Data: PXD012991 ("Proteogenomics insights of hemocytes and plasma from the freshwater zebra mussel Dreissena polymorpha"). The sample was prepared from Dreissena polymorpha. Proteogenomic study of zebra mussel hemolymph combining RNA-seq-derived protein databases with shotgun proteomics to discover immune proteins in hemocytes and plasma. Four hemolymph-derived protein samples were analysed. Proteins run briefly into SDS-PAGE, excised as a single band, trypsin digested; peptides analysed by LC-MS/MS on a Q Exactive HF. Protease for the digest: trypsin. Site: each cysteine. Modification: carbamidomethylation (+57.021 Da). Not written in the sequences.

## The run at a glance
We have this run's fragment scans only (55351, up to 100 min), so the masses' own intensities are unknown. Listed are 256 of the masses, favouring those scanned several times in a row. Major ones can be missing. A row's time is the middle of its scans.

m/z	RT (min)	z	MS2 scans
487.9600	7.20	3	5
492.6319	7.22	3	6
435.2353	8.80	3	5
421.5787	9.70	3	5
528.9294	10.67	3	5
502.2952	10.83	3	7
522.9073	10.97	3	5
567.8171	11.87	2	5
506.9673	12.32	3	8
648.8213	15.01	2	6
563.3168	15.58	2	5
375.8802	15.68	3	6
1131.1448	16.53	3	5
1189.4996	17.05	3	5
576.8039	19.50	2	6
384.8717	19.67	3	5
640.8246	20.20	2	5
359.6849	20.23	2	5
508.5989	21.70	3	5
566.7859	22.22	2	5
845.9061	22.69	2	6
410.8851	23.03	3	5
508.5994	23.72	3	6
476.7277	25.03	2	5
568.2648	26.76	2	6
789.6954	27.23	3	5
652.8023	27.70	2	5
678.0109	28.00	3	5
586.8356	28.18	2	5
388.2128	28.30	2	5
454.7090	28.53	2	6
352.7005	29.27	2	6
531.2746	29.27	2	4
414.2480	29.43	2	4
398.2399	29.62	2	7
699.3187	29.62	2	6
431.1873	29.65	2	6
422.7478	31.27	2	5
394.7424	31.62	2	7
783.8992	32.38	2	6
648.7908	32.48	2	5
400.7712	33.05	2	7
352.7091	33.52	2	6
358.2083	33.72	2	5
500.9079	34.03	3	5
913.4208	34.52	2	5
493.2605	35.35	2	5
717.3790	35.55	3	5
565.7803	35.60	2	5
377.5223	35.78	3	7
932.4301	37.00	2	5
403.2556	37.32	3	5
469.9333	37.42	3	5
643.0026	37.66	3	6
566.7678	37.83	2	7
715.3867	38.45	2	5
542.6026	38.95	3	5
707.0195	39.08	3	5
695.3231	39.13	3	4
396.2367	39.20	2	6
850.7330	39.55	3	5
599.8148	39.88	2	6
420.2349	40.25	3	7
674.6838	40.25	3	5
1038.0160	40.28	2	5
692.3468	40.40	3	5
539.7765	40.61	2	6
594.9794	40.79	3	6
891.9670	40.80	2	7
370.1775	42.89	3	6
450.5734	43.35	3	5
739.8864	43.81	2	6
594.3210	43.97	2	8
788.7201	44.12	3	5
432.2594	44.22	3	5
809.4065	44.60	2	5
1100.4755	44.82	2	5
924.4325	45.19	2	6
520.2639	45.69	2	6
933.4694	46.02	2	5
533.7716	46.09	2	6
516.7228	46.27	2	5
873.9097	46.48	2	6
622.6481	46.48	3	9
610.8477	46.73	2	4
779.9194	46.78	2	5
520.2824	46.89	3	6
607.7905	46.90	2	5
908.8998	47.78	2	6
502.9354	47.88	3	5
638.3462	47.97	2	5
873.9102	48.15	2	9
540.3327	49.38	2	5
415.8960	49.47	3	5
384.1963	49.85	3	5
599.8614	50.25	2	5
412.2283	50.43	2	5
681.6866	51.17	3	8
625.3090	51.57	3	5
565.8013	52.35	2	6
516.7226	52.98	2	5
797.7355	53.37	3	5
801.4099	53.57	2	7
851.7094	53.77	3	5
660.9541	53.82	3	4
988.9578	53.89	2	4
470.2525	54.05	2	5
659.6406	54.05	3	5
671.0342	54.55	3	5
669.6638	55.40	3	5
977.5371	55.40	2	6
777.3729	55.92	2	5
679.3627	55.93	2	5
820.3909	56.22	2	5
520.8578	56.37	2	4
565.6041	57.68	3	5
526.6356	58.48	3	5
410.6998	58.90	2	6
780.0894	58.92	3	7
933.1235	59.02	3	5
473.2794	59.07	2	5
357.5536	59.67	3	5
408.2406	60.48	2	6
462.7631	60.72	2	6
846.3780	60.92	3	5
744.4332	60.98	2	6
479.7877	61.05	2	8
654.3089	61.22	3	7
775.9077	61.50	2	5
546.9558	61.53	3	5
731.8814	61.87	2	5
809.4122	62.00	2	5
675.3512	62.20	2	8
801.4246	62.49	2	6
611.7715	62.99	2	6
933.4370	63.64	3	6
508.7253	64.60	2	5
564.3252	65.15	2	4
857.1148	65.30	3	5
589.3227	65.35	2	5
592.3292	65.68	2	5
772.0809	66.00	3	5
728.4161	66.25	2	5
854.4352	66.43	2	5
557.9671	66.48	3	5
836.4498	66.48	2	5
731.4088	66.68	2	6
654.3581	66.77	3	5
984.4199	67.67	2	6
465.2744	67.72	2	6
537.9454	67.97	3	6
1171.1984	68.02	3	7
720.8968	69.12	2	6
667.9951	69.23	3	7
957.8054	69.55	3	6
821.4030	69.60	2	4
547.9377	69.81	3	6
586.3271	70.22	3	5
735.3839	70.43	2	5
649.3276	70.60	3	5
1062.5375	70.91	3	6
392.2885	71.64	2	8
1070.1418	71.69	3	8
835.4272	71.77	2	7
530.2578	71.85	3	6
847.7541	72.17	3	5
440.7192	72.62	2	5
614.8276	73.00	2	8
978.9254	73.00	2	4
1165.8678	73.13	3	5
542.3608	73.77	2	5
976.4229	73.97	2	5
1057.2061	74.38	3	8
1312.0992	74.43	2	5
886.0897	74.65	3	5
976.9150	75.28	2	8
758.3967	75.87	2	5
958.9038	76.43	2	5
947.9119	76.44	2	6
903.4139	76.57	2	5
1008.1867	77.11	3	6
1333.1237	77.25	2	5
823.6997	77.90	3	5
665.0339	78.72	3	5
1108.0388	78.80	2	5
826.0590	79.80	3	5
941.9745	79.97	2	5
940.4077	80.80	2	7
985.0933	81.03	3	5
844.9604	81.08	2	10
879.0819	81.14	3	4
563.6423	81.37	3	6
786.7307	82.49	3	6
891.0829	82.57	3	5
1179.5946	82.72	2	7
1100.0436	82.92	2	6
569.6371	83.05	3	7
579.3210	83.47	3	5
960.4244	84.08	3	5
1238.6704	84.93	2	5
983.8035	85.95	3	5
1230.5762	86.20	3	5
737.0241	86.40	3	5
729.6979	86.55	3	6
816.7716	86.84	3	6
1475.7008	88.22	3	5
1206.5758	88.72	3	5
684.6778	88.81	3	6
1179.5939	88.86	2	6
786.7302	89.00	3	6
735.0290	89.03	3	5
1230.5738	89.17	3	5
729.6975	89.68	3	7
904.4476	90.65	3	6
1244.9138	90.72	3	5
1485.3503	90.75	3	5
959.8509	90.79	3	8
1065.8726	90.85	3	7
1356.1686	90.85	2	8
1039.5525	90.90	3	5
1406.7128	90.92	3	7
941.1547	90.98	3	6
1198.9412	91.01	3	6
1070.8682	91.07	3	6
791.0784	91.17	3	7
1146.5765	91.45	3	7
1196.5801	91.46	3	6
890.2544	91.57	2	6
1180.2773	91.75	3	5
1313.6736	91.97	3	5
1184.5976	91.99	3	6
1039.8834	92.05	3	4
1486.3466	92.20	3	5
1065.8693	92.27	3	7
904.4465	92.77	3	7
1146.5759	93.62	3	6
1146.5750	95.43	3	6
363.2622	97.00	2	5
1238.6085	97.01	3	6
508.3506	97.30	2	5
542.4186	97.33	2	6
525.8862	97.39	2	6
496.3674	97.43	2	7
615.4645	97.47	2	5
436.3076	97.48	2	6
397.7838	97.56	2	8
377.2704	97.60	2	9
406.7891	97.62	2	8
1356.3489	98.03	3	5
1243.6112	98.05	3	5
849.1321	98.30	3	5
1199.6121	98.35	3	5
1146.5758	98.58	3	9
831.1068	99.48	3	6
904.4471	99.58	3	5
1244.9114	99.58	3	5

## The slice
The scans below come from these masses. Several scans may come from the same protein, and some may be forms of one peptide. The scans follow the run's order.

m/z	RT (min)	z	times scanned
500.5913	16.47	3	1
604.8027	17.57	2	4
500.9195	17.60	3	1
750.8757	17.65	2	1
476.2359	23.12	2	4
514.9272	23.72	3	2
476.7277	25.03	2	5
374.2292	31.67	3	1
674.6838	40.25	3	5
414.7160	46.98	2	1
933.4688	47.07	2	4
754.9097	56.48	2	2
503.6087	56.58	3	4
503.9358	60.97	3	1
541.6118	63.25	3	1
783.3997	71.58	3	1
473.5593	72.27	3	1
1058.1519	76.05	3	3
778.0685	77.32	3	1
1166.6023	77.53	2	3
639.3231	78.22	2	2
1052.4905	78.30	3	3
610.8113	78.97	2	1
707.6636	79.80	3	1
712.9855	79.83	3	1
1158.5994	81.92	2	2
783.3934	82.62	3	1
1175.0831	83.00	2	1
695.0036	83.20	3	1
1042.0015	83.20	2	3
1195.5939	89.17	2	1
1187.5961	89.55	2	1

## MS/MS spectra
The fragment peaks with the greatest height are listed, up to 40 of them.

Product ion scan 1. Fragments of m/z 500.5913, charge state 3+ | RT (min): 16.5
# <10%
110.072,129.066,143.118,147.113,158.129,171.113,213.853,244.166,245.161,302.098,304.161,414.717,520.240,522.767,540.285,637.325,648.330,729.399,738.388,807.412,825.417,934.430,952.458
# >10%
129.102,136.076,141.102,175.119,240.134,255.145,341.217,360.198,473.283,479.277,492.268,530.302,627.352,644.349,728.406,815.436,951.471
Annotated peaks: 175.12: y1 +R | 360.20: y3 +NA | 473.28: y4 +L | 530.30: y5 +G | 644.35: y6 +N | 807.41: y7 +Y | 951.47: y9 +GS | 540.29: y10^2 +K | 934.43: y9-17 | 952.46: b8-18 | 136.08: imm(Y)
Top hit: YKEKGSYNGLNAR
Posterior probability: 0.99
Source protein: Jacalin-type lectin domain-containing protein (DPMN_032081, A0A9D4M163)

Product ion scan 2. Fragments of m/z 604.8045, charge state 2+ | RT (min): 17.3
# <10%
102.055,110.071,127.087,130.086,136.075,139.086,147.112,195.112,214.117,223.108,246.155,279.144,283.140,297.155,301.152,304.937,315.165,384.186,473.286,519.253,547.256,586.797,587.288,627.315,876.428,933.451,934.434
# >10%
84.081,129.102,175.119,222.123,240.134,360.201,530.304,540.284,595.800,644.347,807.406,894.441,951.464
Against scan 1, this peptide measures about 291.16 Da lighter. Recurring here: scan 1's y1, y3, y4, y5, y6, y7, y9 and y10^2.
Annotated peaks: 175.12: y1 +R | 246.16: y2 +A | 360.20: y3 +N | 473.29: y4 +L | 530.30: y5 +G | 644.35: y6 +N | 807.41: y7 +Y | 894.44: y8 +S | 951.46: y9 +G | 540.28: y10^2 +K | 315.17: b3 +EKG | 627.32: y6-17 | 876.43: y8-18 | 933.45: y9-18 | 934.43: y9-17 | 240.13: b2-18 | 297.16: b3-18 | 384.19: b4-18 | 547.26: b5-18 | 102.06: a1 | 595.80: precursor-18^2 | 84.08: imm(K-17) | 136.08: imm(Y)
Top hit: EKGSYNGLNAR
Posterior probability: 0.99
Source protein: Jacalin-type lectin domain-containing protein (DPMN_032081, A0A9D4M163)

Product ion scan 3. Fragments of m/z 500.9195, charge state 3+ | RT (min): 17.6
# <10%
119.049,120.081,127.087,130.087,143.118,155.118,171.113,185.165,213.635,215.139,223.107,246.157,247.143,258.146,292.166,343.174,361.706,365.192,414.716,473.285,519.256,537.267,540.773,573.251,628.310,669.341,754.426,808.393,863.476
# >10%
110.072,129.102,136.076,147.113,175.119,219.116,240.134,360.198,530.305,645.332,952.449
Relative to scan 1, the neutral mass is about 0.98 Da heavier. Shared peaks include scan 1's y1, y3, y4 and y5. Moved by the same mass, divided by the ion's charge: scan 1's y6 to 645.33, y7 to 808.39, y9 to 952.45, y10^2 to 540.77.
Annotated peaks: 175.12: y1 +R | 246.16: y2 +A | 360.20: y3 +N | 473.29: y4 +L | 530.31: y5 +G | 645.33: y6 +N[+0.9840] | 808.39: y7 +Y | 952.45: y9 +GS | 540.77: y10^2 +K | 669.34: y12^2 +KE | 292.17: b2 +YK | 628.31: b11^2 | 343.17: y3-17 | 143.12: internal-GL-28 | 171.11: internal-GL | 240.13: internal-KE-18 | 258.15: internal-KE | 136.08: imm(Y)
Top hit: YKEKGSYN[+0.9840]GLNAR
Posterior probability: 0.99
Source protein: Jacalin-type lectin domain-containing protein (DPMN_032081, A0A9D4M163)

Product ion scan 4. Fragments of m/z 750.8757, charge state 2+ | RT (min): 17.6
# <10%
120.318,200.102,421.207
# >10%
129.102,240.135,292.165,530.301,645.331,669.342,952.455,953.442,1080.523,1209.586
Same neutral mass as scan 3, in a different charge state and at about the same time. The peaks in common include scan 3's b2, y5, y6, y9 and y12^2.
Annotated peaks: 530.30: y5 | 645.33: y6 +N[+0.9840] | 952.46: y9 +GSY | 1209.59: y11 +EK | 669.34: y12^2 +K | 292.17: b2 +YK | 421.21: b3 +E | 953.44: b8-18
Top hit: YKEKGSYN[+0.9840]GLNAR
Posterior probability: 0.98
Source protein: Jacalin-type lectin domain-containing protein (DPMN_032081, A0A9D4M163)

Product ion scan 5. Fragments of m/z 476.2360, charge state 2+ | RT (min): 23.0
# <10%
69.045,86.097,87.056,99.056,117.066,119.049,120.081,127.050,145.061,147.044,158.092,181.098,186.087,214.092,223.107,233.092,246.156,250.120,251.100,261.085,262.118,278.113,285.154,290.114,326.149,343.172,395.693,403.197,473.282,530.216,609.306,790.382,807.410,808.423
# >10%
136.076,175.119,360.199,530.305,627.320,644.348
Relative to scan 2, this peptide measures about 257.14 Da lighter. Recurring here: scan 2's y1, y2, y3, y4, y5, y6 and y7.
Annotated peaks: 175.12: y1 +R | 246.16: y2 +A | 360.20: y3 +N | 473.28: y4 +L | 530.31: y5 +G | 644.35: y6 +N | 807.41: y7 +Y | 145.06: b2 +GS | 158.09: y1-17 | 343.17: y3-17 | 627.32: y6-17 | 790.38: y7-17 | 395.69: y7-17^2 | 127.05: b2-18 | 290.11: b3-18 | 117.07: a2 | 186.09: internal-NA | 223.11: internal-SY-28 | 233.09: internal-SY-18 | 250.12: internal-YN-28 | 251.10: internal-SY | 278.11: internal-YN | 285.15: internal-NGL | 86.10: imm(L/I) | 87.06: imm(N) | 136.08: imm(Y)
Top hit: GSYNGLNAR
Posterior probability: 0.99
Source protein: Jacalin-type lectin domain-containing protein (DPMN_032081, A0A9D4M163)

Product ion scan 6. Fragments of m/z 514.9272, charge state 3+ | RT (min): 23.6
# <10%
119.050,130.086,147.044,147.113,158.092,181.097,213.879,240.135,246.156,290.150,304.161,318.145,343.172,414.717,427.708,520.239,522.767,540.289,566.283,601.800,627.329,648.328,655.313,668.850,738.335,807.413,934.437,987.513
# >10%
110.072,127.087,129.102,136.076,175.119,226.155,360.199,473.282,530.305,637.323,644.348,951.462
Relative to scan 1, the neutral mass is about 43.01 Da heavier. The peaks in common include scan 1's y1, y3, y4, y5, y6, y7, y9 and y10^2.
Annotated peaks: 175.12: y1 +R | 246.16: y2 +A | 360.20: y3 +N | 473.28: y4 +L | 530.31: y5 +G | 644.35: y6 +N | 807.41: y7 +Y | 951.46: y9 +GS | 540.29: y10^2 +K | 668.85: y12^2 +KE | 158.09: y1-17 | 343.17: y3-17 | 934.44: y9-17 | 318.15: b2-17 | 136.08: imm(Y)
Top hit: [+43.0058]-YKEKGSYNGLNAR
Posterior probability: 0.55
Competing matches: YK[+43.0058]EKGSYNGLNAR [0.30]; none of these [0.15]
The peaks do not settle the modification site.
Source protein: Jacalin-type lectin domain-containing protein (DPMN_032081, A0A9D4M163)

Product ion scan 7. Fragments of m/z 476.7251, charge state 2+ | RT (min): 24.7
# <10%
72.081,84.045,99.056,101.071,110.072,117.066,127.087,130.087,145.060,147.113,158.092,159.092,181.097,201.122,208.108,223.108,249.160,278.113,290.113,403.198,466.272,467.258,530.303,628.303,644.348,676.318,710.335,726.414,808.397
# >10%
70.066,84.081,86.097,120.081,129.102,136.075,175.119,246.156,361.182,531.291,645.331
Against scan 5, this peptide measures about 0.98 Da heavier. The peaks in common include scan 5's b2, y1 and y2. Shifted by that mass: that scan's y3 to 361.18, y5 to 531.29, y6 to 645.33, y7 to 808.40.
Annotated peaks: 175.12: y1 +R | 246.16: y2 +A | 361.18: y3 +N[+0.9840] | 531.29: y5 +GL | 645.33: y6 +N | 808.40: y7 +Y | 145.06: b2 +GS | 158.09: y1-17 | 628.30: y6-17 | 290.11: b3-18 | 117.07: a2 | 278.11: internal-YN | 86.10: imm(L/I) | 136.08: imm(Y)
Top hit: GSYNGLN[+0.9840]AR
Posterior probability: 0.99
Source protein: Jacalin-type lectin domain-containing protein (DPMN_032081, A0A9D4M163)

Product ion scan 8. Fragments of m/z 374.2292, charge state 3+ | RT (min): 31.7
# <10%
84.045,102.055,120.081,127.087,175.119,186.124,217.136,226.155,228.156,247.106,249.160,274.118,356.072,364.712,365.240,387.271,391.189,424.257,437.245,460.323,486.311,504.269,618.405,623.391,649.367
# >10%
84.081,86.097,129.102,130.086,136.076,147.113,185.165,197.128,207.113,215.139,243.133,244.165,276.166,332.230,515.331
Annotated peaks: no ion series assigned
Top hit: unknown

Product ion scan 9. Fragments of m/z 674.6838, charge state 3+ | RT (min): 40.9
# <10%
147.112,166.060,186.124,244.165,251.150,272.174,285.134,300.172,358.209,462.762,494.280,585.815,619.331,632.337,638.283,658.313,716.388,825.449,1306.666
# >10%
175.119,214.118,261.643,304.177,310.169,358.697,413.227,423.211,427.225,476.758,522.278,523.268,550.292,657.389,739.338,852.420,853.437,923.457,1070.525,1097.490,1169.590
Annotated peaks: 175.12: y1 +R | 523.27: y4 +NAY | 638.28: y5 +D | 739.34: y6 +T | 852.42: y7 +I | 923.46: y8 +A | 1070.53: y9 +F | 1169.59: y10 +V | 423.21: b3 +RHE | 522.28: b4 +V | 261.64: b4^2 | 619.33: b5 +P | 310.17: b5^2 | 716.39: b6 +P | 358.70: b6^2 | 853.44: b7 +H | 427.23: b7^2 | 476.76: b8^2 +V | 550.29: b9^2 +F | 585.82: b10^2 +A | 494.28: a4 | 825.45: a7
Top hit: RHEVPPHVFAITDNAYR
Posterior probability: 0.99
Source protein: Myosin motor domain-containing protein (DPMN_026642, A0A9D4RDQ0)

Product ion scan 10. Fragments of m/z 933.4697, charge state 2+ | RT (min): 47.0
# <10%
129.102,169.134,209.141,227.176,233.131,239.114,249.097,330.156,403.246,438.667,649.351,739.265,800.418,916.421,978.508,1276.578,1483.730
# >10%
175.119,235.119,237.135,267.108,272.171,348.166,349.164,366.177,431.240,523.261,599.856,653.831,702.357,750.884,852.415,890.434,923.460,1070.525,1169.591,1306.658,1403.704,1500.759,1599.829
Compared with scan 9, the neutral mass is about 156.10 Da lighter. Shared peaks include scan 9's y1, y4, y7, y8, y9 and y10. Moved by the same mass: that scan's b3 to 267.11 (b2 here), b4 to 366.18 (b3 here).
Annotated peaks: 175.12: y1 +R | 523.26: y4 +NAY | 852.42: y7 +ITD | 923.46: y8 +A | 1070.53: y9 +F | 1169.59: y10 +V | 1306.66: y11 +H | 653.83: y11^2 | 1403.70: y12 +P | 702.36: y12^2 | 1500.76: y13 +P | 750.88: y13^2 | 1599.83: y14 +V | 800.42: y14^2 | 267.11: b2 +HE | 366.18: b3 +V | 1483.73: y13-17 | 249.10: b2-18 | 348.17: b3-18 | 239.11: a2 | 209.14: internal-HV-28 | 235.12: internal-PH | 237.14: internal-HV | 431.24: internal-VPPH
Top hit: HEVPPHVFAITDNAYR
Posterior probability: 0.99
Source protein: Myosin motor domain-containing protein (DPMN_026642, A0A9D4RDQ0)

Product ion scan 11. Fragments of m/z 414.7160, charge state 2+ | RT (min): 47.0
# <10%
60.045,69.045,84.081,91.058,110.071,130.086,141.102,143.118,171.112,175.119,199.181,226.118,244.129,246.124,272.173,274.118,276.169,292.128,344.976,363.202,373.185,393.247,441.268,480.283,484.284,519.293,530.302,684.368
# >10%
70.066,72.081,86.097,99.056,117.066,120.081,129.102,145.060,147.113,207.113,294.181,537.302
Annotated peaks: 147.11: y1 +K | 294.18: y2 +F | 393.25: y3 +V | 480.28: y4 +S | 537.30: y5 +G | 684.37: y6 +F | 145.06: b2 +GS | 292.13: b3 +F | 129.10: y1-18 | 130.09: y1-17 | 276.17: y2-18 | 519.29: y5-18 | 274.12: b3-18 | 117.07: a2 | 226.12: internal-GSV-18 | 244.13: internal-GSV | 60.05: imm(S) | 72.08: imm(V) | 84.08: imm(K-17) | 120.08: imm(F)
Top hit: GSFGSVFK
Posterior probability: 0.99
Source protein: non-specific serine/threonine protein kinase (DPMN_135117, A0A9D4FYK3)

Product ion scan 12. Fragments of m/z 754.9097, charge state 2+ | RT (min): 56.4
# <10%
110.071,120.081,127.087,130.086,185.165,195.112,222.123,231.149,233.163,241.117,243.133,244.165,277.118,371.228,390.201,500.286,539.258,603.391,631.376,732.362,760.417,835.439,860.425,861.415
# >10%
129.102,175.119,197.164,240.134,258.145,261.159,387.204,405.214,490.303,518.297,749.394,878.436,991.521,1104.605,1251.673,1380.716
Annotated peaks: 175.12: y1 +R | 539.26: y4 +SNY | 749.39: y6 +PI | 878.44: y7 +E | 991.52: y8 +I | 1104.61: y9 +L | 1251.67: y10 +F | 1380.72: y11 +E | 258.15: b2 +KE | 405.21: b3 +F | 518.30: b4 +L | 631.38: b5 +I | 760.42: b6 +E | 732.36: y6-17 | 860.43: y7-18 | 861.42: y7-17 | 240.13: b2-18 | 241.12: b2-17 | 387.20: b3-18 | 500.29: b4-18 | 490.30: a4 | 603.39: a5 | 233.16: internal-FL-28 | 243.13: internal-IE | 261.16: internal-FL | 277.12: internal-EF | 390.20: internal-EFL | 120.08: imm(F)
Top hit: KEFLIEPISNYR
Posterior probability: 0.99
Source protein: Myosin motor domain-containing protein (DPMN_026642, A0A9D4RDQ0)

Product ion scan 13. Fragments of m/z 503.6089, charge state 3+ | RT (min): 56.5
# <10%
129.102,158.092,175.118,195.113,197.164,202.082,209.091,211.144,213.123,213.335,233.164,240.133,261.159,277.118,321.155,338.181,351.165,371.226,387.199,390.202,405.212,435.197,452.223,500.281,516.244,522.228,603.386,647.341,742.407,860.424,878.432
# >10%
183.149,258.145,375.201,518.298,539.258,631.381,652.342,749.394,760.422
Same neutral mass as scan 12, in a different charge state and at about the same time. Recurring here: scan 12's b3, b4, b5, b6, y1, y4, y6 and y7.
Annotated peaks: 175.12: y1 +R | 338.18: y2 +Y | 452.22: y3 +N | 539.26: y4 +S | 652.34: y5 +I | 749.39: y6 +P | 375.20: y6^2 | 878.43: y7 +E | 258.15: b2 +KE | 405.21: b3 +F | 518.30: b4 +L | 631.38: b5 +I | 760.42: b6 +E | 158.09: y1-17 | 321.16: y2-17 | 435.20: y3-17 | 522.23: y4-17 | 860.42: y7-18 | 240.13: b2-18 | 387.20: b3-18 | 500.28: b4-18 | 742.41: b6-18 | 603.39: a5 | 183.15: internal-PI-28 | 202.08: internal-SN | 211.14: internal-PI | 233.16: internal-FL-28 | 261.16: internal-FL | 277.12: internal-EF | 390.20: internal-EFL
Top hit: KEFLIEPISNYR
Posterior probability: 0.99
Source protein: Myosin motor domain-containing protein (DPMN_026642, A0A9D4RDQ0)

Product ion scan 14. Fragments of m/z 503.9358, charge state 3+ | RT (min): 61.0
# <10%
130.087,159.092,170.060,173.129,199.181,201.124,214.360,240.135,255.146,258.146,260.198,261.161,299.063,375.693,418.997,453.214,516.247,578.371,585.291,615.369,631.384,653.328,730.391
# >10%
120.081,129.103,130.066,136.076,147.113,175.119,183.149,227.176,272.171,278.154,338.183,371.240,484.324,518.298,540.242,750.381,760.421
Relative to scan 13, the neutral mass is about 0.98 Da heavier. The peaks in common include scan 13's b2, b4, b5, b6, y1 and y2. Moved by the same mass, divided by the ion's charge: that scan's y3 to 453.21, y4 to 540.24, y5 to 653.33, y6 to 750.38, y6^2 to 375.69.
Annotated peaks: 175.12: y1 +R | 338.18: y2 +Y | 453.21: y3 +N[+0.9840] | 540.24: y4 +S | 653.33: y5 +I | 750.38: y6 +P | 375.69: y6^2 | 258.15: b2 +KE | 518.30: b4 +FL | 631.38: b5 +I | 760.42: b6 +E | 240.14: b2-18 | 173.13: internal-IS-28 | 199.18: internal-LI-28 | 201.12: internal-IS | 227.18: internal-LI | 261.16: internal-FL | 120.08: imm(F) | 136.08: imm(Y)
Top hit: KEFLIEPISN[+0.9840]YR
Posterior probability: 0.99
Source protein: Myosin motor domain-containing protein (DPMN_026642, A0A9D4RDQ0)

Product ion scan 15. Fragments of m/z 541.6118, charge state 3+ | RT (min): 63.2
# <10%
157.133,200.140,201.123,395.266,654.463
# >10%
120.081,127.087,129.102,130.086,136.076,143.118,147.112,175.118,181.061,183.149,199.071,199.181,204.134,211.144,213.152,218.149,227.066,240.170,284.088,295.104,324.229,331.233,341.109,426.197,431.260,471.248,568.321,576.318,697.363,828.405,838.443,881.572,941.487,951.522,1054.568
Annotated peaks: 147.11: y1 +K | 204.13: y2 +G | 431.26: y5 +GGL | 568.32: y6 +H | 697.36: y7 +E | 828.41: y8 +M | 941.49: y9 +I | 471.25: y9^2 | 1054.57: y10 +L | 576.32: y11^2 +P | 129.10: y1-18 | 130.09: y1-17 | 227.07: b2-18 | 284.09: b3-18 | 341.11: b4-18 | 324.23: internal-IPL
Top hit: EDGGIPLIMEHGGLGK
Posterior probability: 0.99
Source protein: UNC-45/Cro1/She4 central domain-containing protein (DPMN_069519, A0A9D3YZN4)

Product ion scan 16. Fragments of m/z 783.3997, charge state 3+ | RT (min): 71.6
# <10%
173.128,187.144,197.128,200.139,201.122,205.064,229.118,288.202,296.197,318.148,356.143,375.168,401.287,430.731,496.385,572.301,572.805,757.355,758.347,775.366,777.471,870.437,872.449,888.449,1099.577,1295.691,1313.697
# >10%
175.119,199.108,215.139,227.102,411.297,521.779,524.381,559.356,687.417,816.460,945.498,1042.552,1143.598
Annotated peaks: 175.12: y1 +R | 288.20: y2 +L | 401.29: y3 +L | 559.36: y5 +SA | 687.42: y6 +Q | 816.46: y7 +E | 945.50: y8 +E | 1042.55: y9 +P | 521.78: y9^2 | 1143.60: y10 +T | 572.30: y10^2 | 1313.70: y12 +GI | 215.14: b2 +LT | 775.37: b7 | 888.45: b8 +I | 1295.69: y12-18 | 197.13: b2-18 | 296.20: b3-18 | 757.36: b7-18 | 870.44: b8-18 | 187.14: a2 | 173.13: internal-TV-28 | 199.11: internal-TP | 201.12: internal-TV | 205.06: internal-M[+15.9949]G | 227.10: internal-PE | 229.12: internal-VE | 318.15: internal-IM[+15.9949]G | 356.14: internal-PEE | 375.17: internal-M[+15.9949]NI | 572.81: y10^2 isotope
Top hit: LTVEAM[+15.9949]NIM[+15.9949]GITPEEQSALLR
Posterior probability: 0.99
Source protein: Myosin motor domain-containing protein (DPMN_026642, A0A9D4RDQ0)

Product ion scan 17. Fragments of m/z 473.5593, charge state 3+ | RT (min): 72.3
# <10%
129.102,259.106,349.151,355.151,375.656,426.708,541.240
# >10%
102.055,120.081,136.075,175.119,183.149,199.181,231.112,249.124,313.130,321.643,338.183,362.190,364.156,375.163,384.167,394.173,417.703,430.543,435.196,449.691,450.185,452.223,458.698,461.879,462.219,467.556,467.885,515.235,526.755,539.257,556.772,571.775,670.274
Compared with scan 12, this peptide measures about 90.15 Da lighter. Recurring here: that scan's y1 and y4. Moved by the same mass: that scan's b6 to 670.27 (b5 here).
Annotated peaks: 175.12: y1 +R | 338.18: y2 +Y | 452.22: y3 +N | 539.26: y4 +S | 458.70: y7^2 +E[+37.9469]PI | 515.24: y8^2 +I | 571.78: y9^2 +L | 430.54: y10^3 +F | 670.27: b5 | 435.20: y3-17 | 449.69: y7-18^2 | 450.19: y7-17^2 | 259.11: b2-18 | 102.06: a1 | 249.12: a2 | 467.56: precursor-18^3 | 467.89: precursor-17^3 | 120.08: imm(F) | 136.08: imm(Y)
Top hit: EFLIEPISNYR with a calcium ion in place of two protons (+37.947 Da) (unlocalised)
Posterior probability: 0.90
Source protein: Myosin motor domain-containing protein (DPMN_026642, A0A9D4RDQ0)

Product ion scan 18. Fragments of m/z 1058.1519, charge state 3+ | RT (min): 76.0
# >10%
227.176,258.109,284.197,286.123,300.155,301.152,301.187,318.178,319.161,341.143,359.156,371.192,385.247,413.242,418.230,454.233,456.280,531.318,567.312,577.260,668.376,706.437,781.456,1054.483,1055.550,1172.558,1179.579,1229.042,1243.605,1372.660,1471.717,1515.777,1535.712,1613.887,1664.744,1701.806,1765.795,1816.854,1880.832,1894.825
Annotated peaks: 319.16: y3 +N[+0.9840]GK | 418.23: y4 +V | 531.32: y5 +L | 668.38: y6 +H | 781.46: y7 +L | 1172.56: y10 +DM[+15.9949]E | 1243.61: y11 +A | 1372.66: y12 +E | 1535.71: y13 +Y | 1664.74: y14 +E | 1765.80: y15 +T | 1880.83: y16 +D | 1054.48: y18^2 +NI | 1229.04: y21^2 +YAD | 227.18: b2 +IL | 284.20: b3 +G | 413.24: b4 +E | 301.15: y3-18 | 1471.72: y13-64 | 1701.81: y15-64 | 567.31: b6-18 | 385.25: a4 | 258.11: internal-GEA | 300.16: internal-LGE | 359.16: internal-GEAT | 371.19: internal-LGEA
Top hit: ILGEATMYADNIDTEYEADM[+15.9949]ELHLVN[+0.9840]GK
Posterior probability: 0.90
Source protein: Jacalin-type lectin domain-containing protein (DPMN_032081, A0A9D4M163)

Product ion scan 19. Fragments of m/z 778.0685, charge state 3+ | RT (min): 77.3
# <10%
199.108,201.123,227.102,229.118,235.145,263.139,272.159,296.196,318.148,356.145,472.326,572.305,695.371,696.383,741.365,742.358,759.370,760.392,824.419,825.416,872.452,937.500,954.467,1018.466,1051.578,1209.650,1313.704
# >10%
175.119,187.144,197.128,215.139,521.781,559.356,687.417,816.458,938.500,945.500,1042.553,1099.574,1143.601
Against scan 16, the neutral mass is about 15.99 Da lighter. Recurring here: that scan's y6, y7, y8, y9, y9^2, y10, y10^2 and y12. Shifted by that mass: scan 16's b7 to 759.37, b8 to 872.45.
Annotated peaks: 175.12: y1 +R | 472.33: y4 +ALL | 559.36: y5 +S | 687.42: y6 +Q | 816.46: y7 +E | 945.50: y8 +E | 1042.55: y9 +P | 521.78: y9^2 | 1143.60: y10 +T | 572.31: y10^2 | 1313.70: y12 +GI | 215.14: b2 +LT | 759.37: b7 | 872.45: b8 +I | 197.13: b2-18 | 296.20: b3-18 | 741.37: b7-18 | 187.14: a2 | 199.11: internal-TP | 201.12: internal-TV | 227.10: internal-PE | 229.12: internal-VE | 272.16: internal-GIT | 318.15: internal-IM[+15.9949]G | 356.15: internal-PEE
Top hit: LTVEAMNIM[+15.9949]GITPEEQSALLR
Posterior probability: 0.99
Source protein: Myosin motor domain-containing protein (DPMN_026642, A0A9D4RDQ0)

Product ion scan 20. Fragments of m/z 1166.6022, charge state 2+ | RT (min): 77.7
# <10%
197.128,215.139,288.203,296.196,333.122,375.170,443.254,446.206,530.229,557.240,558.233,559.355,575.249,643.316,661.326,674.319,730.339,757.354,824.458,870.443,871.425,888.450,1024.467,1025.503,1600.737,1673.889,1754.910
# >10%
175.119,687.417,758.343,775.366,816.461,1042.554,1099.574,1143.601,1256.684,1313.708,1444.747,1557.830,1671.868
The same neutral mass as scan 19, at another charge and at about the same time. A modification may sit on another residue here, which would move the fragments between the two sites. Shared peaks include scan 19's b2, y1, y5, y6, y7, y9, y10 and y12.
Annotated peaks: 175.12: y1 +R | 288.20: y2 +L | 559.36: y5 +SAL | 687.42: y6 +Q | 816.46: y7 +E | 1042.55: y9 +PE | 1143.60: y10 +T | 1256.68: y11 +I | 1313.71: y12 +G | 1444.75: y13 +M | 1557.83: y14 +I | 1671.87: y15 +N | 215.14: b2 +LT | 443.25: b4 +VE | 661.33: b6 +AM[+15.9949] | 775.37: b7 +N | 888.45: b8 +I | 1754.91: y16-64 | 197.13: b2-18 | 296.20: b3-18 | 643.32: b6-18 | 757.35: b7-18 | 758.34: b7-17 | 870.44: b8-18 | 871.43: b8-17 | 333.12: internal-AM[+15.9949]N | 375.17: internal-M[+15.9949]NI | 446.21: internal-AM[+15.9949]NI
Top hit: LTVEAM[+15.9949]NIMGITPEEQSALLR
Posterior probability: 0.99
Source protein: Myosin motor domain-containing protein (DPMN_026642, A0A9D4RDQ0)

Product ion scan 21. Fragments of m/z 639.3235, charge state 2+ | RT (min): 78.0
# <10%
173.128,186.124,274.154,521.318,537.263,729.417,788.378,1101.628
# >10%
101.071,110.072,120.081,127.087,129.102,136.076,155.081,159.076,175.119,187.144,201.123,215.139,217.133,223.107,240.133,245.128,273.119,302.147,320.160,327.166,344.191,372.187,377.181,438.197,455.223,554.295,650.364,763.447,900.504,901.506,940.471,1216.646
Annotated peaks: 223.11: y2 +FG | 320.16: y3 +P | 377.18: y4 +G | 159.08: b2 +TG | 273.12: b3 +N | 372.19: b4 +V | 788.38: b8 | 302.15: y3-18 | 455.22: b5-18 | 554.30: b6-18 | 940.47: b10-18 | 344.19: a4 | 120.08: imm(F)
Top hit: TGNVTVTDLGPFG
Posterior probability: 0.99
Source protein: Jacalin-type lectin domain-containing protein (DPMN_032081, A0A9D4M163)

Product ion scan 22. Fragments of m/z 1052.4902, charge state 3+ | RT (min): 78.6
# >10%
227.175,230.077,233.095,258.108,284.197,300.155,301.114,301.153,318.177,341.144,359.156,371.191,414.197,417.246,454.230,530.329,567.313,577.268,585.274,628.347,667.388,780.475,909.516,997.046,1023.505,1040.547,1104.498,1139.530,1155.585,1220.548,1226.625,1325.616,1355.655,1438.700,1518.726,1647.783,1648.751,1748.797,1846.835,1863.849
Relative to scan 18, the neutral mass is about 16.99 Da lighter. The peaks in common include that scan's b2 and b3. Moved by the same mass: that scan's y10 to 1155.59, y11 to 1226.63, y12 to 1355.66, y13 to 1518.73, y14 to 1647.78.
Annotated peaks: 318.18: y3 +NGK | 417.25: y4 +V | 530.33: y5 +L | 667.39: y6 +H | 780.48: y7 +L | 909.52: y8 +E | 1040.55: y9 +M | 1155.59: y10 +D | 1226.63: y11 +A | 1355.66: y12 +E | 1518.73: y13 +Y | 1647.78: y14 +E | 1748.80: y15 +T | 1863.85: y16 +D | 1220.55: y21^2 | 227.18: b2 +IL | 284.20: b3 +G | 301.15: y3-17 | 1846.84: y16-17 | 567.31: b6-18 | 230.08: internal-DN | 233.10: internal-TM | 258.11: internal-GEA | 300.16: internal-LGE | 301.11: internal-ADN | 359.16: internal-GEAT | 371.19: internal-LGEA | 414.20: internal-ADNI
Top hit: ILGEATMYADNIDTEYEADMELHLVNGK
Posterior probability: 0.99
Source protein: Jacalin-type lectin domain-containing protein (DPMN_032081, A0A9D4M163)

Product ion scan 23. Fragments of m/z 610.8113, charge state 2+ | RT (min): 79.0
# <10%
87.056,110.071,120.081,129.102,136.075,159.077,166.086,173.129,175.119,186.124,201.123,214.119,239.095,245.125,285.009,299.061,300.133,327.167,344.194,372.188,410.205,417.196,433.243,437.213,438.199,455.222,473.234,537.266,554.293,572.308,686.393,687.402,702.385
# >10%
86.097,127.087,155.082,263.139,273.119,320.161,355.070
Relative to scan 21, this peptide measures about 57.02 Da lighter. Shared peaks include that scan's b2, b3 and b4. Shifted by that mass: that scan's y2 to 166.09 (y1 here), y3 to 263.14 (y2 here), y4 to 320.16 (y3 here).
Annotated peaks: 166.09: y1 +F | 263.14: y2 +P | 320.16: y3 +G | 433.24: y4 +L | 159.08: b2 +TG | 273.12: b3 +N | 372.19: b4 +V | 473.23: b5 +T | 572.31: b6 +V | 455.22: b5-18 | 554.29: b6-18 | 245.13: a3 | 344.19: a4 | 127.09: internal-GP-28 | 155.08: internal-GP | 173.13: internal-VT-28 | 186.12: internal-NV-28 | 201.12: internal-VT | 214.12: internal-NV | 417.20: internal-TVTD | 86.10: imm(L/I) | 87.06: imm(N) | 120.08: imm(F)
Top hit: TGNVTVTDLGPF
Posterior probability: 0.99
Source protein: Jacalin-type lectin domain-containing protein (DPMN_032081, A0A9D4M163)

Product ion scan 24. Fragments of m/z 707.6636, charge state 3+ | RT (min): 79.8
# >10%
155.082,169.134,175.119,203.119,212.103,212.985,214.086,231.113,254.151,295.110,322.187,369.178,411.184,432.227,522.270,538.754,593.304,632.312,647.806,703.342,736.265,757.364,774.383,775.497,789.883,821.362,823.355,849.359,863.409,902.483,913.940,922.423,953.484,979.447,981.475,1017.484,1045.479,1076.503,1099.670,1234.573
Annotated peaks: no ion series assigned
Top hit: unknown

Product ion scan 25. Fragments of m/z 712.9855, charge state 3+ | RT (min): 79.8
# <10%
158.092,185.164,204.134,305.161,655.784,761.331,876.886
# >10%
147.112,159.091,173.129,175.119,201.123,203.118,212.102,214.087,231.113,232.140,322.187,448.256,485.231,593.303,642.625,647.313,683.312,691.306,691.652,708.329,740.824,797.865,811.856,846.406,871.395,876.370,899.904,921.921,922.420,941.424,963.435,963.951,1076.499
Annotated peaks: no ion series assigned
Top hit: unknown

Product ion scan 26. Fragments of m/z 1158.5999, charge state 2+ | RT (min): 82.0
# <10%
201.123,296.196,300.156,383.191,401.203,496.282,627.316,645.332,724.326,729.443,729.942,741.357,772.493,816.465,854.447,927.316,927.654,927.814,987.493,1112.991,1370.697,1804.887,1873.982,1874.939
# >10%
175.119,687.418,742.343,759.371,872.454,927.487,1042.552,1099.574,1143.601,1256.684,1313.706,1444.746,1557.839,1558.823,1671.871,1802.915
Relative to scan 19, this peptide measures about 16.00 Da lighter. Shared peaks include scan 19's b7, b8, y1, y6, y7, y9, y10 and y12.
Annotated peaks: 175.12: y1 +R | 687.42: y6 | 816.47: y7 +E | 1042.55: y9 +PE | 1143.60: y10 +T | 1256.68: y11 +I | 1313.71: y12 +G | 1444.75: y13 +M | 1557.84: y14 +I | 1671.87: y15 +N | 1802.92: y16 +M | 645.33: b6 | 759.37: b7 +N | 872.45: b8 +I | 927.49: y8-18 | 296.20: b3-18 | 496.28: b5-18 | 627.32: b6-18 | 741.36: b7-18 | 742.34: b7-17 | 854.45: b8-18 | 201.12: internal-TV | 300.16: internal-VEA | 401.20: internal-TVEA
Top hit: LTVEAMNIMGITPEEQSALLR
Posterior probability: 0.99
Source protein: Myosin motor domain-containing protein (DPMN_026642, A0A9D4RDQ0)

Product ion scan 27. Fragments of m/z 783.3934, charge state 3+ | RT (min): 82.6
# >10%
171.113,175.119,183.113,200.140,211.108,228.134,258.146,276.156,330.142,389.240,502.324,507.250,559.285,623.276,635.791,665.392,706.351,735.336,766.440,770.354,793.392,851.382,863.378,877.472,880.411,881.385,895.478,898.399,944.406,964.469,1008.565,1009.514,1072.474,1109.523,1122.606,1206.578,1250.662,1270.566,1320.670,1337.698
Annotated peaks: 276.16: y2 +EK | 389.24: y3 +L | 502.32: y4 +L | 665.39: y5 +Y | 766.44: y6 +T | 895.48: y7 +E | 1008.57: y8 +I | 1122.61: y9 +N | 1250.66: y11 +GA | 1337.70: y12 +S | 228.13: b2 +IN | 735.34: b7 | 898.40: b8 +Y | 258.15: y2-18 | 877.47: y7-18 | 1320.67: y12-17 | 1109.52: y20-17^2 | 211.11: b2-17 | 200.14: a2 | 330.14: internal-SGAN
Top hit: INFDTSGYISGANIETYLLEK
Posterior probability: 0.99
Source protein: Myosin motor domain-containing protein (DPMN_026642, A0A9D4RDQ0)
Probable second peptide in the scan: LAMQEFMILPTGASSFTEAM[+15.9949]R, 3+, precursor 783.04. Ions: 175.12: y1 | 770.35: y6 | 851.38: b7 | 964.47: b8 | 1072.47: y10

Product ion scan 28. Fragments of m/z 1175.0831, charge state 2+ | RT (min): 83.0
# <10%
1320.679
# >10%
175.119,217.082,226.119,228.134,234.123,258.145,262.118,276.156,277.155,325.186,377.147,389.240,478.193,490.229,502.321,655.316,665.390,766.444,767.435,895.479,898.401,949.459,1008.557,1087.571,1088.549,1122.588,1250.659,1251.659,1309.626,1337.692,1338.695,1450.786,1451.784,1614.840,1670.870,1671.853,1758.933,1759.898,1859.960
Compared with scan 27, the neutral mass is about 0.99 Da heavier. Recurring here: scan 27's b8, y2, y3, y4, y5, y6, y7 and y8. Shifted by that mass: scan 27's y11 to 1251.66, y12 to 1338.70.
Annotated peaks: 276.16: y2 +EK | 389.24: y3 +L | 502.32: y4 +L | 665.39: y5 +Y | 766.44: y6 +T | 895.48: y7 +E | 1008.56: y8 +I | 1251.66: y11 +GAN[+0.9840] | 1338.70: y12 +S | 1451.78: y13 +I | 1614.84: y14 +Y | 1671.85: y15 +G | 1859.96: y17 +TS | 228.13: b2 +IN | 490.23: b4 +FD | 898.40: b8 | 258.15: y2-18 | 1320.68: y12-18 | 217.08: internal-DT | 234.12: internal-NF-28 | 262.12: internal-NF | 277.16: internal-YI | 377.15: internal-NFD | 478.19: internal-NFDT
Top hit: INFDTSGYISGAN[+0.9840]IETYLLEK
Posterior probability: 0.80
Competing matches: INFDTSGYISGANIETYLLEK as its M+1 isotope [0.15]
A deamidated peptide is hard to tell from a heavier isotope of the unmodified one.
Source protein: Myosin motor domain-containing protein (DPMN_026642, A0A9D4RDQ0)

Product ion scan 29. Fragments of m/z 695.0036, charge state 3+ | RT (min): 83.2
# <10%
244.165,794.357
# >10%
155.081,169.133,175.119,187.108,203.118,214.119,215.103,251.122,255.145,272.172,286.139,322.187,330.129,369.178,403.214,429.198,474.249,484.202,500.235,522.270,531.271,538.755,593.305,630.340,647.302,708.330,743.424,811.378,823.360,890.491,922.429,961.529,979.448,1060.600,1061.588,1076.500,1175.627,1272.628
Annotated peaks: 175.12: y1 +R | 322.19: y2 +F | 522.27: y4 +AE | 593.31: y5 +A | 708.33: y6 +D | 823.36: y7 +D | 922.43: y8 +V | 979.45: y9 +G | 1076.50: y10 +P | 538.76: y10^2 | 1272.63: y12 +PV | 811.38: b7 | 794.36: b7-17 | 251.12: a2 | 330.13: internal-VDD | 369.18: internal-PGVD | 484.20: internal-PGVDD
Top hit: FMTFGNIPVPGVDDAAEFR
Posterior probability: 0.99
Source protein: Myosin motor domain-containing protein (DPMN_026642, A0A9D4RDQ0)

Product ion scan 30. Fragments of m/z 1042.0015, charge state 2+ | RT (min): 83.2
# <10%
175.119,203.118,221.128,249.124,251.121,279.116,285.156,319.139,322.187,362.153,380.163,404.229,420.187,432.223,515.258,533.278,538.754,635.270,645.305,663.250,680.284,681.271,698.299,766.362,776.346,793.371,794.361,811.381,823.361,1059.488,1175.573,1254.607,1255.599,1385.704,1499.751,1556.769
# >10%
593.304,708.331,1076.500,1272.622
The same neutral mass as scan 29, in a different charge state and at about the same time. Recurring here: that scan's y1, y2, y5, y6, y7, y10, y10^2 and y12.
Annotated peaks: 175.12: y1 +R | 322.19: y2 +F | 593.30: y5 +AAE | 708.33: y6 +D | 823.36: y7 +D | 1076.50: y10 +PGV | 538.75: y10^2 | 1175.57: y11 +V | 1272.62: y12 +P | 1385.70: y13 +I | 1499.75: y14 +N | 1556.77: y15 +G | 279.12: b2 +FM | 380.16: b3 +T | 698.30: b6 +FGN | 811.38: b7 +I | 1254.61: y12-18 | 1255.60: y12-17 | 362.15: b3-18 | 680.28: b6-18 | 681.27: b6-17 | 793.37: b7-18 | 794.36: b7-17 | 251.12: a2 | 221.13: internal-TF-28 | 249.12: internal-TF | 285.16: internal-GNI | 319.14: internal-FGN | 420.19: internal-TFGN | 432.22: internal-FGNI
Top hit: FMTFGNIPVPGVDDAAEFR
Posterior probability: 0.99
Source protein: Myosin motor domain-containing protein (DPMN_026642, A0A9D4RDQ0)

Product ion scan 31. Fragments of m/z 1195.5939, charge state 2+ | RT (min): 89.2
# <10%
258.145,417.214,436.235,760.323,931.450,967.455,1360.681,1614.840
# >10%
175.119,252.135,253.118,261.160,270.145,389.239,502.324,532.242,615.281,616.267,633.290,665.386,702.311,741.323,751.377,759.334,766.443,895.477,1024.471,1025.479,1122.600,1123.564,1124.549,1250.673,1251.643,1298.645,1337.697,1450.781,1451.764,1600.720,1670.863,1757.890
Annotated peaks: 389.24: y3 +LEK | 502.32: y4 +L | 665.39: y5 +Y | 895.48: y7 +ET | 1122.60: y9 +NI | 1250.67: y11 +GA | 1337.70: y12 +S | 1450.78: y13 +I | 1670.86: y15 +GY | 1757.89: y16 +S | 270.15: b2 +[+42.0106]-IN | 417.21: b3 +F | 532.24: b4 +D | 633.29: b5 +T | 258.15: y2-18 | 252.14: b2-18 | 253.12: b2-17 | 615.28: b5-18 | 616.27: b5-17 | 702.31: b6-18 | 759.33: b7-18
Top hit: [+42.0106]-INFDTSGYISGANIETYLLEK
Posterior probability: 0.45
Competing matches: none of these [0.55]
Source protein: Myosin motor domain-containing protein (DPMN_026642, A0A9D4RDQ0), if the peptide is right

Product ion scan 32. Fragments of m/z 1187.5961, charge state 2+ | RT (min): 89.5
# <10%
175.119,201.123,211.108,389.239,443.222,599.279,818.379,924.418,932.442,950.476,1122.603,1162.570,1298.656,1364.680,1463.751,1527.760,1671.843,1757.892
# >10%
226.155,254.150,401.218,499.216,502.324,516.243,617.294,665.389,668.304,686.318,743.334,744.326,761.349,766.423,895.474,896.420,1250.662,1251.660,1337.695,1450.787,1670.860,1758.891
Compared with scan 27, this peptide measures about 26.02 Da heavier. The peaks in common include scan 27's y3, y4, y5, y6, y7, y9, y11 and y12. Moved by the same mass: that scan's b2 to 254.15, b7 to 761.35, b8 to 924.42.
Annotated peaks: 389.24: y3 +LEK | 502.32: y4 +L | 665.39: y5 +Y | 766.42: y6 +T | 895.47: y7 +E | 1122.60: y9 +NI | 1250.66: y11 +GA | 1337.70: y12 +S | 1450.79: y13 +I | 1670.86: y15 +GY | 1757.89: y16 +S | 254.15: b2 +[+26.0157]-IN | 401.22: b3 +F | 516.24: b4 +D | 617.29: b5 +T | 761.35: b7 +SG | 924.42: b8 +Y | 499.22: b4-17 | 599.28: b5-18 | 686.32: b6-18 | 743.33: b7-18 | 744.33: b7-17 | 226.16: a2 | 896.42: a8 | 201.12: internal-IS | 1251.66: y11 isotope | 1758.89: y16 isotope
Top hit: [+26.0157]-INFDTSGYISGANIETYLLEK
Posterior probability: 0.90
Source protein: Myosin motor domain-containing protein (DPMN_026642, A0A9D4RDQ0)

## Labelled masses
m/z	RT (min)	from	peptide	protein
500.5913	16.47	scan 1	YKEKGSYNGLNAR	Jacalin-type lectin domain-containing protein (A0A9D4M163)
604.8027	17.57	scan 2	EKGSYNGLNAR	Jacalin-type lectin domain-containing protein (A0A9D4M163)
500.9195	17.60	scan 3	YKEKGSYN[+0.9840]GLNAR	Jacalin-type lectin domain-containing protein (A0A9D4M163)
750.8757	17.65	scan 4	YKEKGSYN[+0.9840]GLNAR	Jacalin-type lectin domain-containing protein (A0A9D4M163)
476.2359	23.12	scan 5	GSYNGLNAR	Jacalin-type lectin domain-containing protein (A0A9D4M163)
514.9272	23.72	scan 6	[+43.0058]-YKEKGSYNGLNAR (site uncertain)	Jacalin-type lectin domain-containing protein (A0A9D4M163)
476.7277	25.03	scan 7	GSYNGLN[+0.9840]AR	Jacalin-type lectin domain-containing protein (A0A9D4M163)
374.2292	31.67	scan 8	unknown	-
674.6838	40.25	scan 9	RHEVPPHVFAITDNAYR	Myosin motor domain-containing protein (A0A9D4RDQ0)
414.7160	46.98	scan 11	GSFGSVFK	non-specific serine/threonine protein kinase (A0A9D4FYK3)
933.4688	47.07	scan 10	HEVPPHVFAITDNAYR	Myosin motor domain-containing protein (A0A9D4RDQ0)
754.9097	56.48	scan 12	KEFLIEPISNYR	Myosin motor domain-containing protein (A0A9D4RDQ0)
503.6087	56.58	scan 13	KEFLIEPISNYR	Myosin motor domain-containing protein (A0A9D4RDQ0)
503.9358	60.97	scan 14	KEFLIEPISN[+0.9840]YR	Myosin motor domain-containing protein (A0A9D4RDQ0)
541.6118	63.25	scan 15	EDGGIPLIMEHGGLGK	UNC-45/Cro1/She4 central domain-containing protein (A0A9D3YZN4)
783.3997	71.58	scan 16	LTVEAM[+15.9949]NIM[+15.9949]GITPEEQSALLR	Myosin motor domain-containing protein (A0A9D4RDQ0)
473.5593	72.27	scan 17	EFLIEPISNYR with a calcium ion in place of two protons (+37.947 Da) (unlocalised)	Myosin motor domain-containing protein (A0A9D4RDQ0)
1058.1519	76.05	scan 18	ILGEATMYADNIDTEYEADM[+15.9949]ELHLVN[+0.9840]GK	Jacalin-type lectin domain-containing protein (A0A9D4M163)
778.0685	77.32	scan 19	LTVEAMNIM[+15.9949]GITPEEQSALLR	Myosin motor domain-containing protein (A0A9D4RDQ0)
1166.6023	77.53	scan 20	LTVEAM[+15.9949]NIMGITPEEQSALLR	Myosin motor domain-containing protein (A0A9D4RDQ0)
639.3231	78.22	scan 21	TGNVTVTDLGPFG	Jacalin-type lectin domain-containing protein (A0A9D4M163)
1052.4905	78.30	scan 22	ILGEATMYADNIDTEYEADMELHLVNGK	Jacalin-type lectin domain-containing protein (A0A9D4M163)
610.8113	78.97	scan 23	TGNVTVTDLGPF	Jacalin-type lectin domain-containing protein (A0A9D4M163)
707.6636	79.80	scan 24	unknown	-
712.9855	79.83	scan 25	unknown	-
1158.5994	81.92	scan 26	LTVEAMNIMGITPEEQSALLR	Myosin motor domain-containing protein (A0A9D4RDQ0)
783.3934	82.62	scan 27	INFDTSGYISGANIETYLLEK	Myosin motor domain-containing protein (A0A9D4RDQ0)
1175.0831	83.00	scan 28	INFDTSGYISGAN[+0.9840]IETYLLEK (uncertain)	Myosin motor domain-containing protein (A0A9D4RDQ0)
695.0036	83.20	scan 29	FMTFGNIPVPGVDDAAEFR	Myosin motor domain-containing protein (A0A9D4RDQ0)
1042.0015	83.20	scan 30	FMTFGNIPVPGVDDAAEFR	Myosin motor domain-containing protein (A0A9D4RDQ0)
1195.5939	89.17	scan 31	[+42.0106]-INFDTSGYISGANIETYLLEK (only a guess)	Myosin motor domain-containing protein (A0A9D4RDQ0), if the peptide is right
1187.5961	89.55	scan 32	[+26.0157]-INFDTSGYISGANIETYLLEK	Myosin motor domain-containing protein (A0A9D4RDQ0)

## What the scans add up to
- Scans 1, 2, 3, 4, 5, 6, 7, 18, 21, 22 and 23: 6 peptides of Jacalin-type lectin domain-containing protein (DPMN_032081, A0A9D4M163). These scans cover residues 307-334 and 338-363 of its 365 residues.
- Scans 9, 10, 12, 13, 14, 16, 17, 19, 20, 26, 27, 28, 29, 30 and 32: 7 peptides of Myosin motor domain-containing protein (DPMN_026642, A0A9D4RDQ0). These scans cover residues 32-48, 149-169 and 198-249 of its 1856 residues. Scan 31 may belong here too.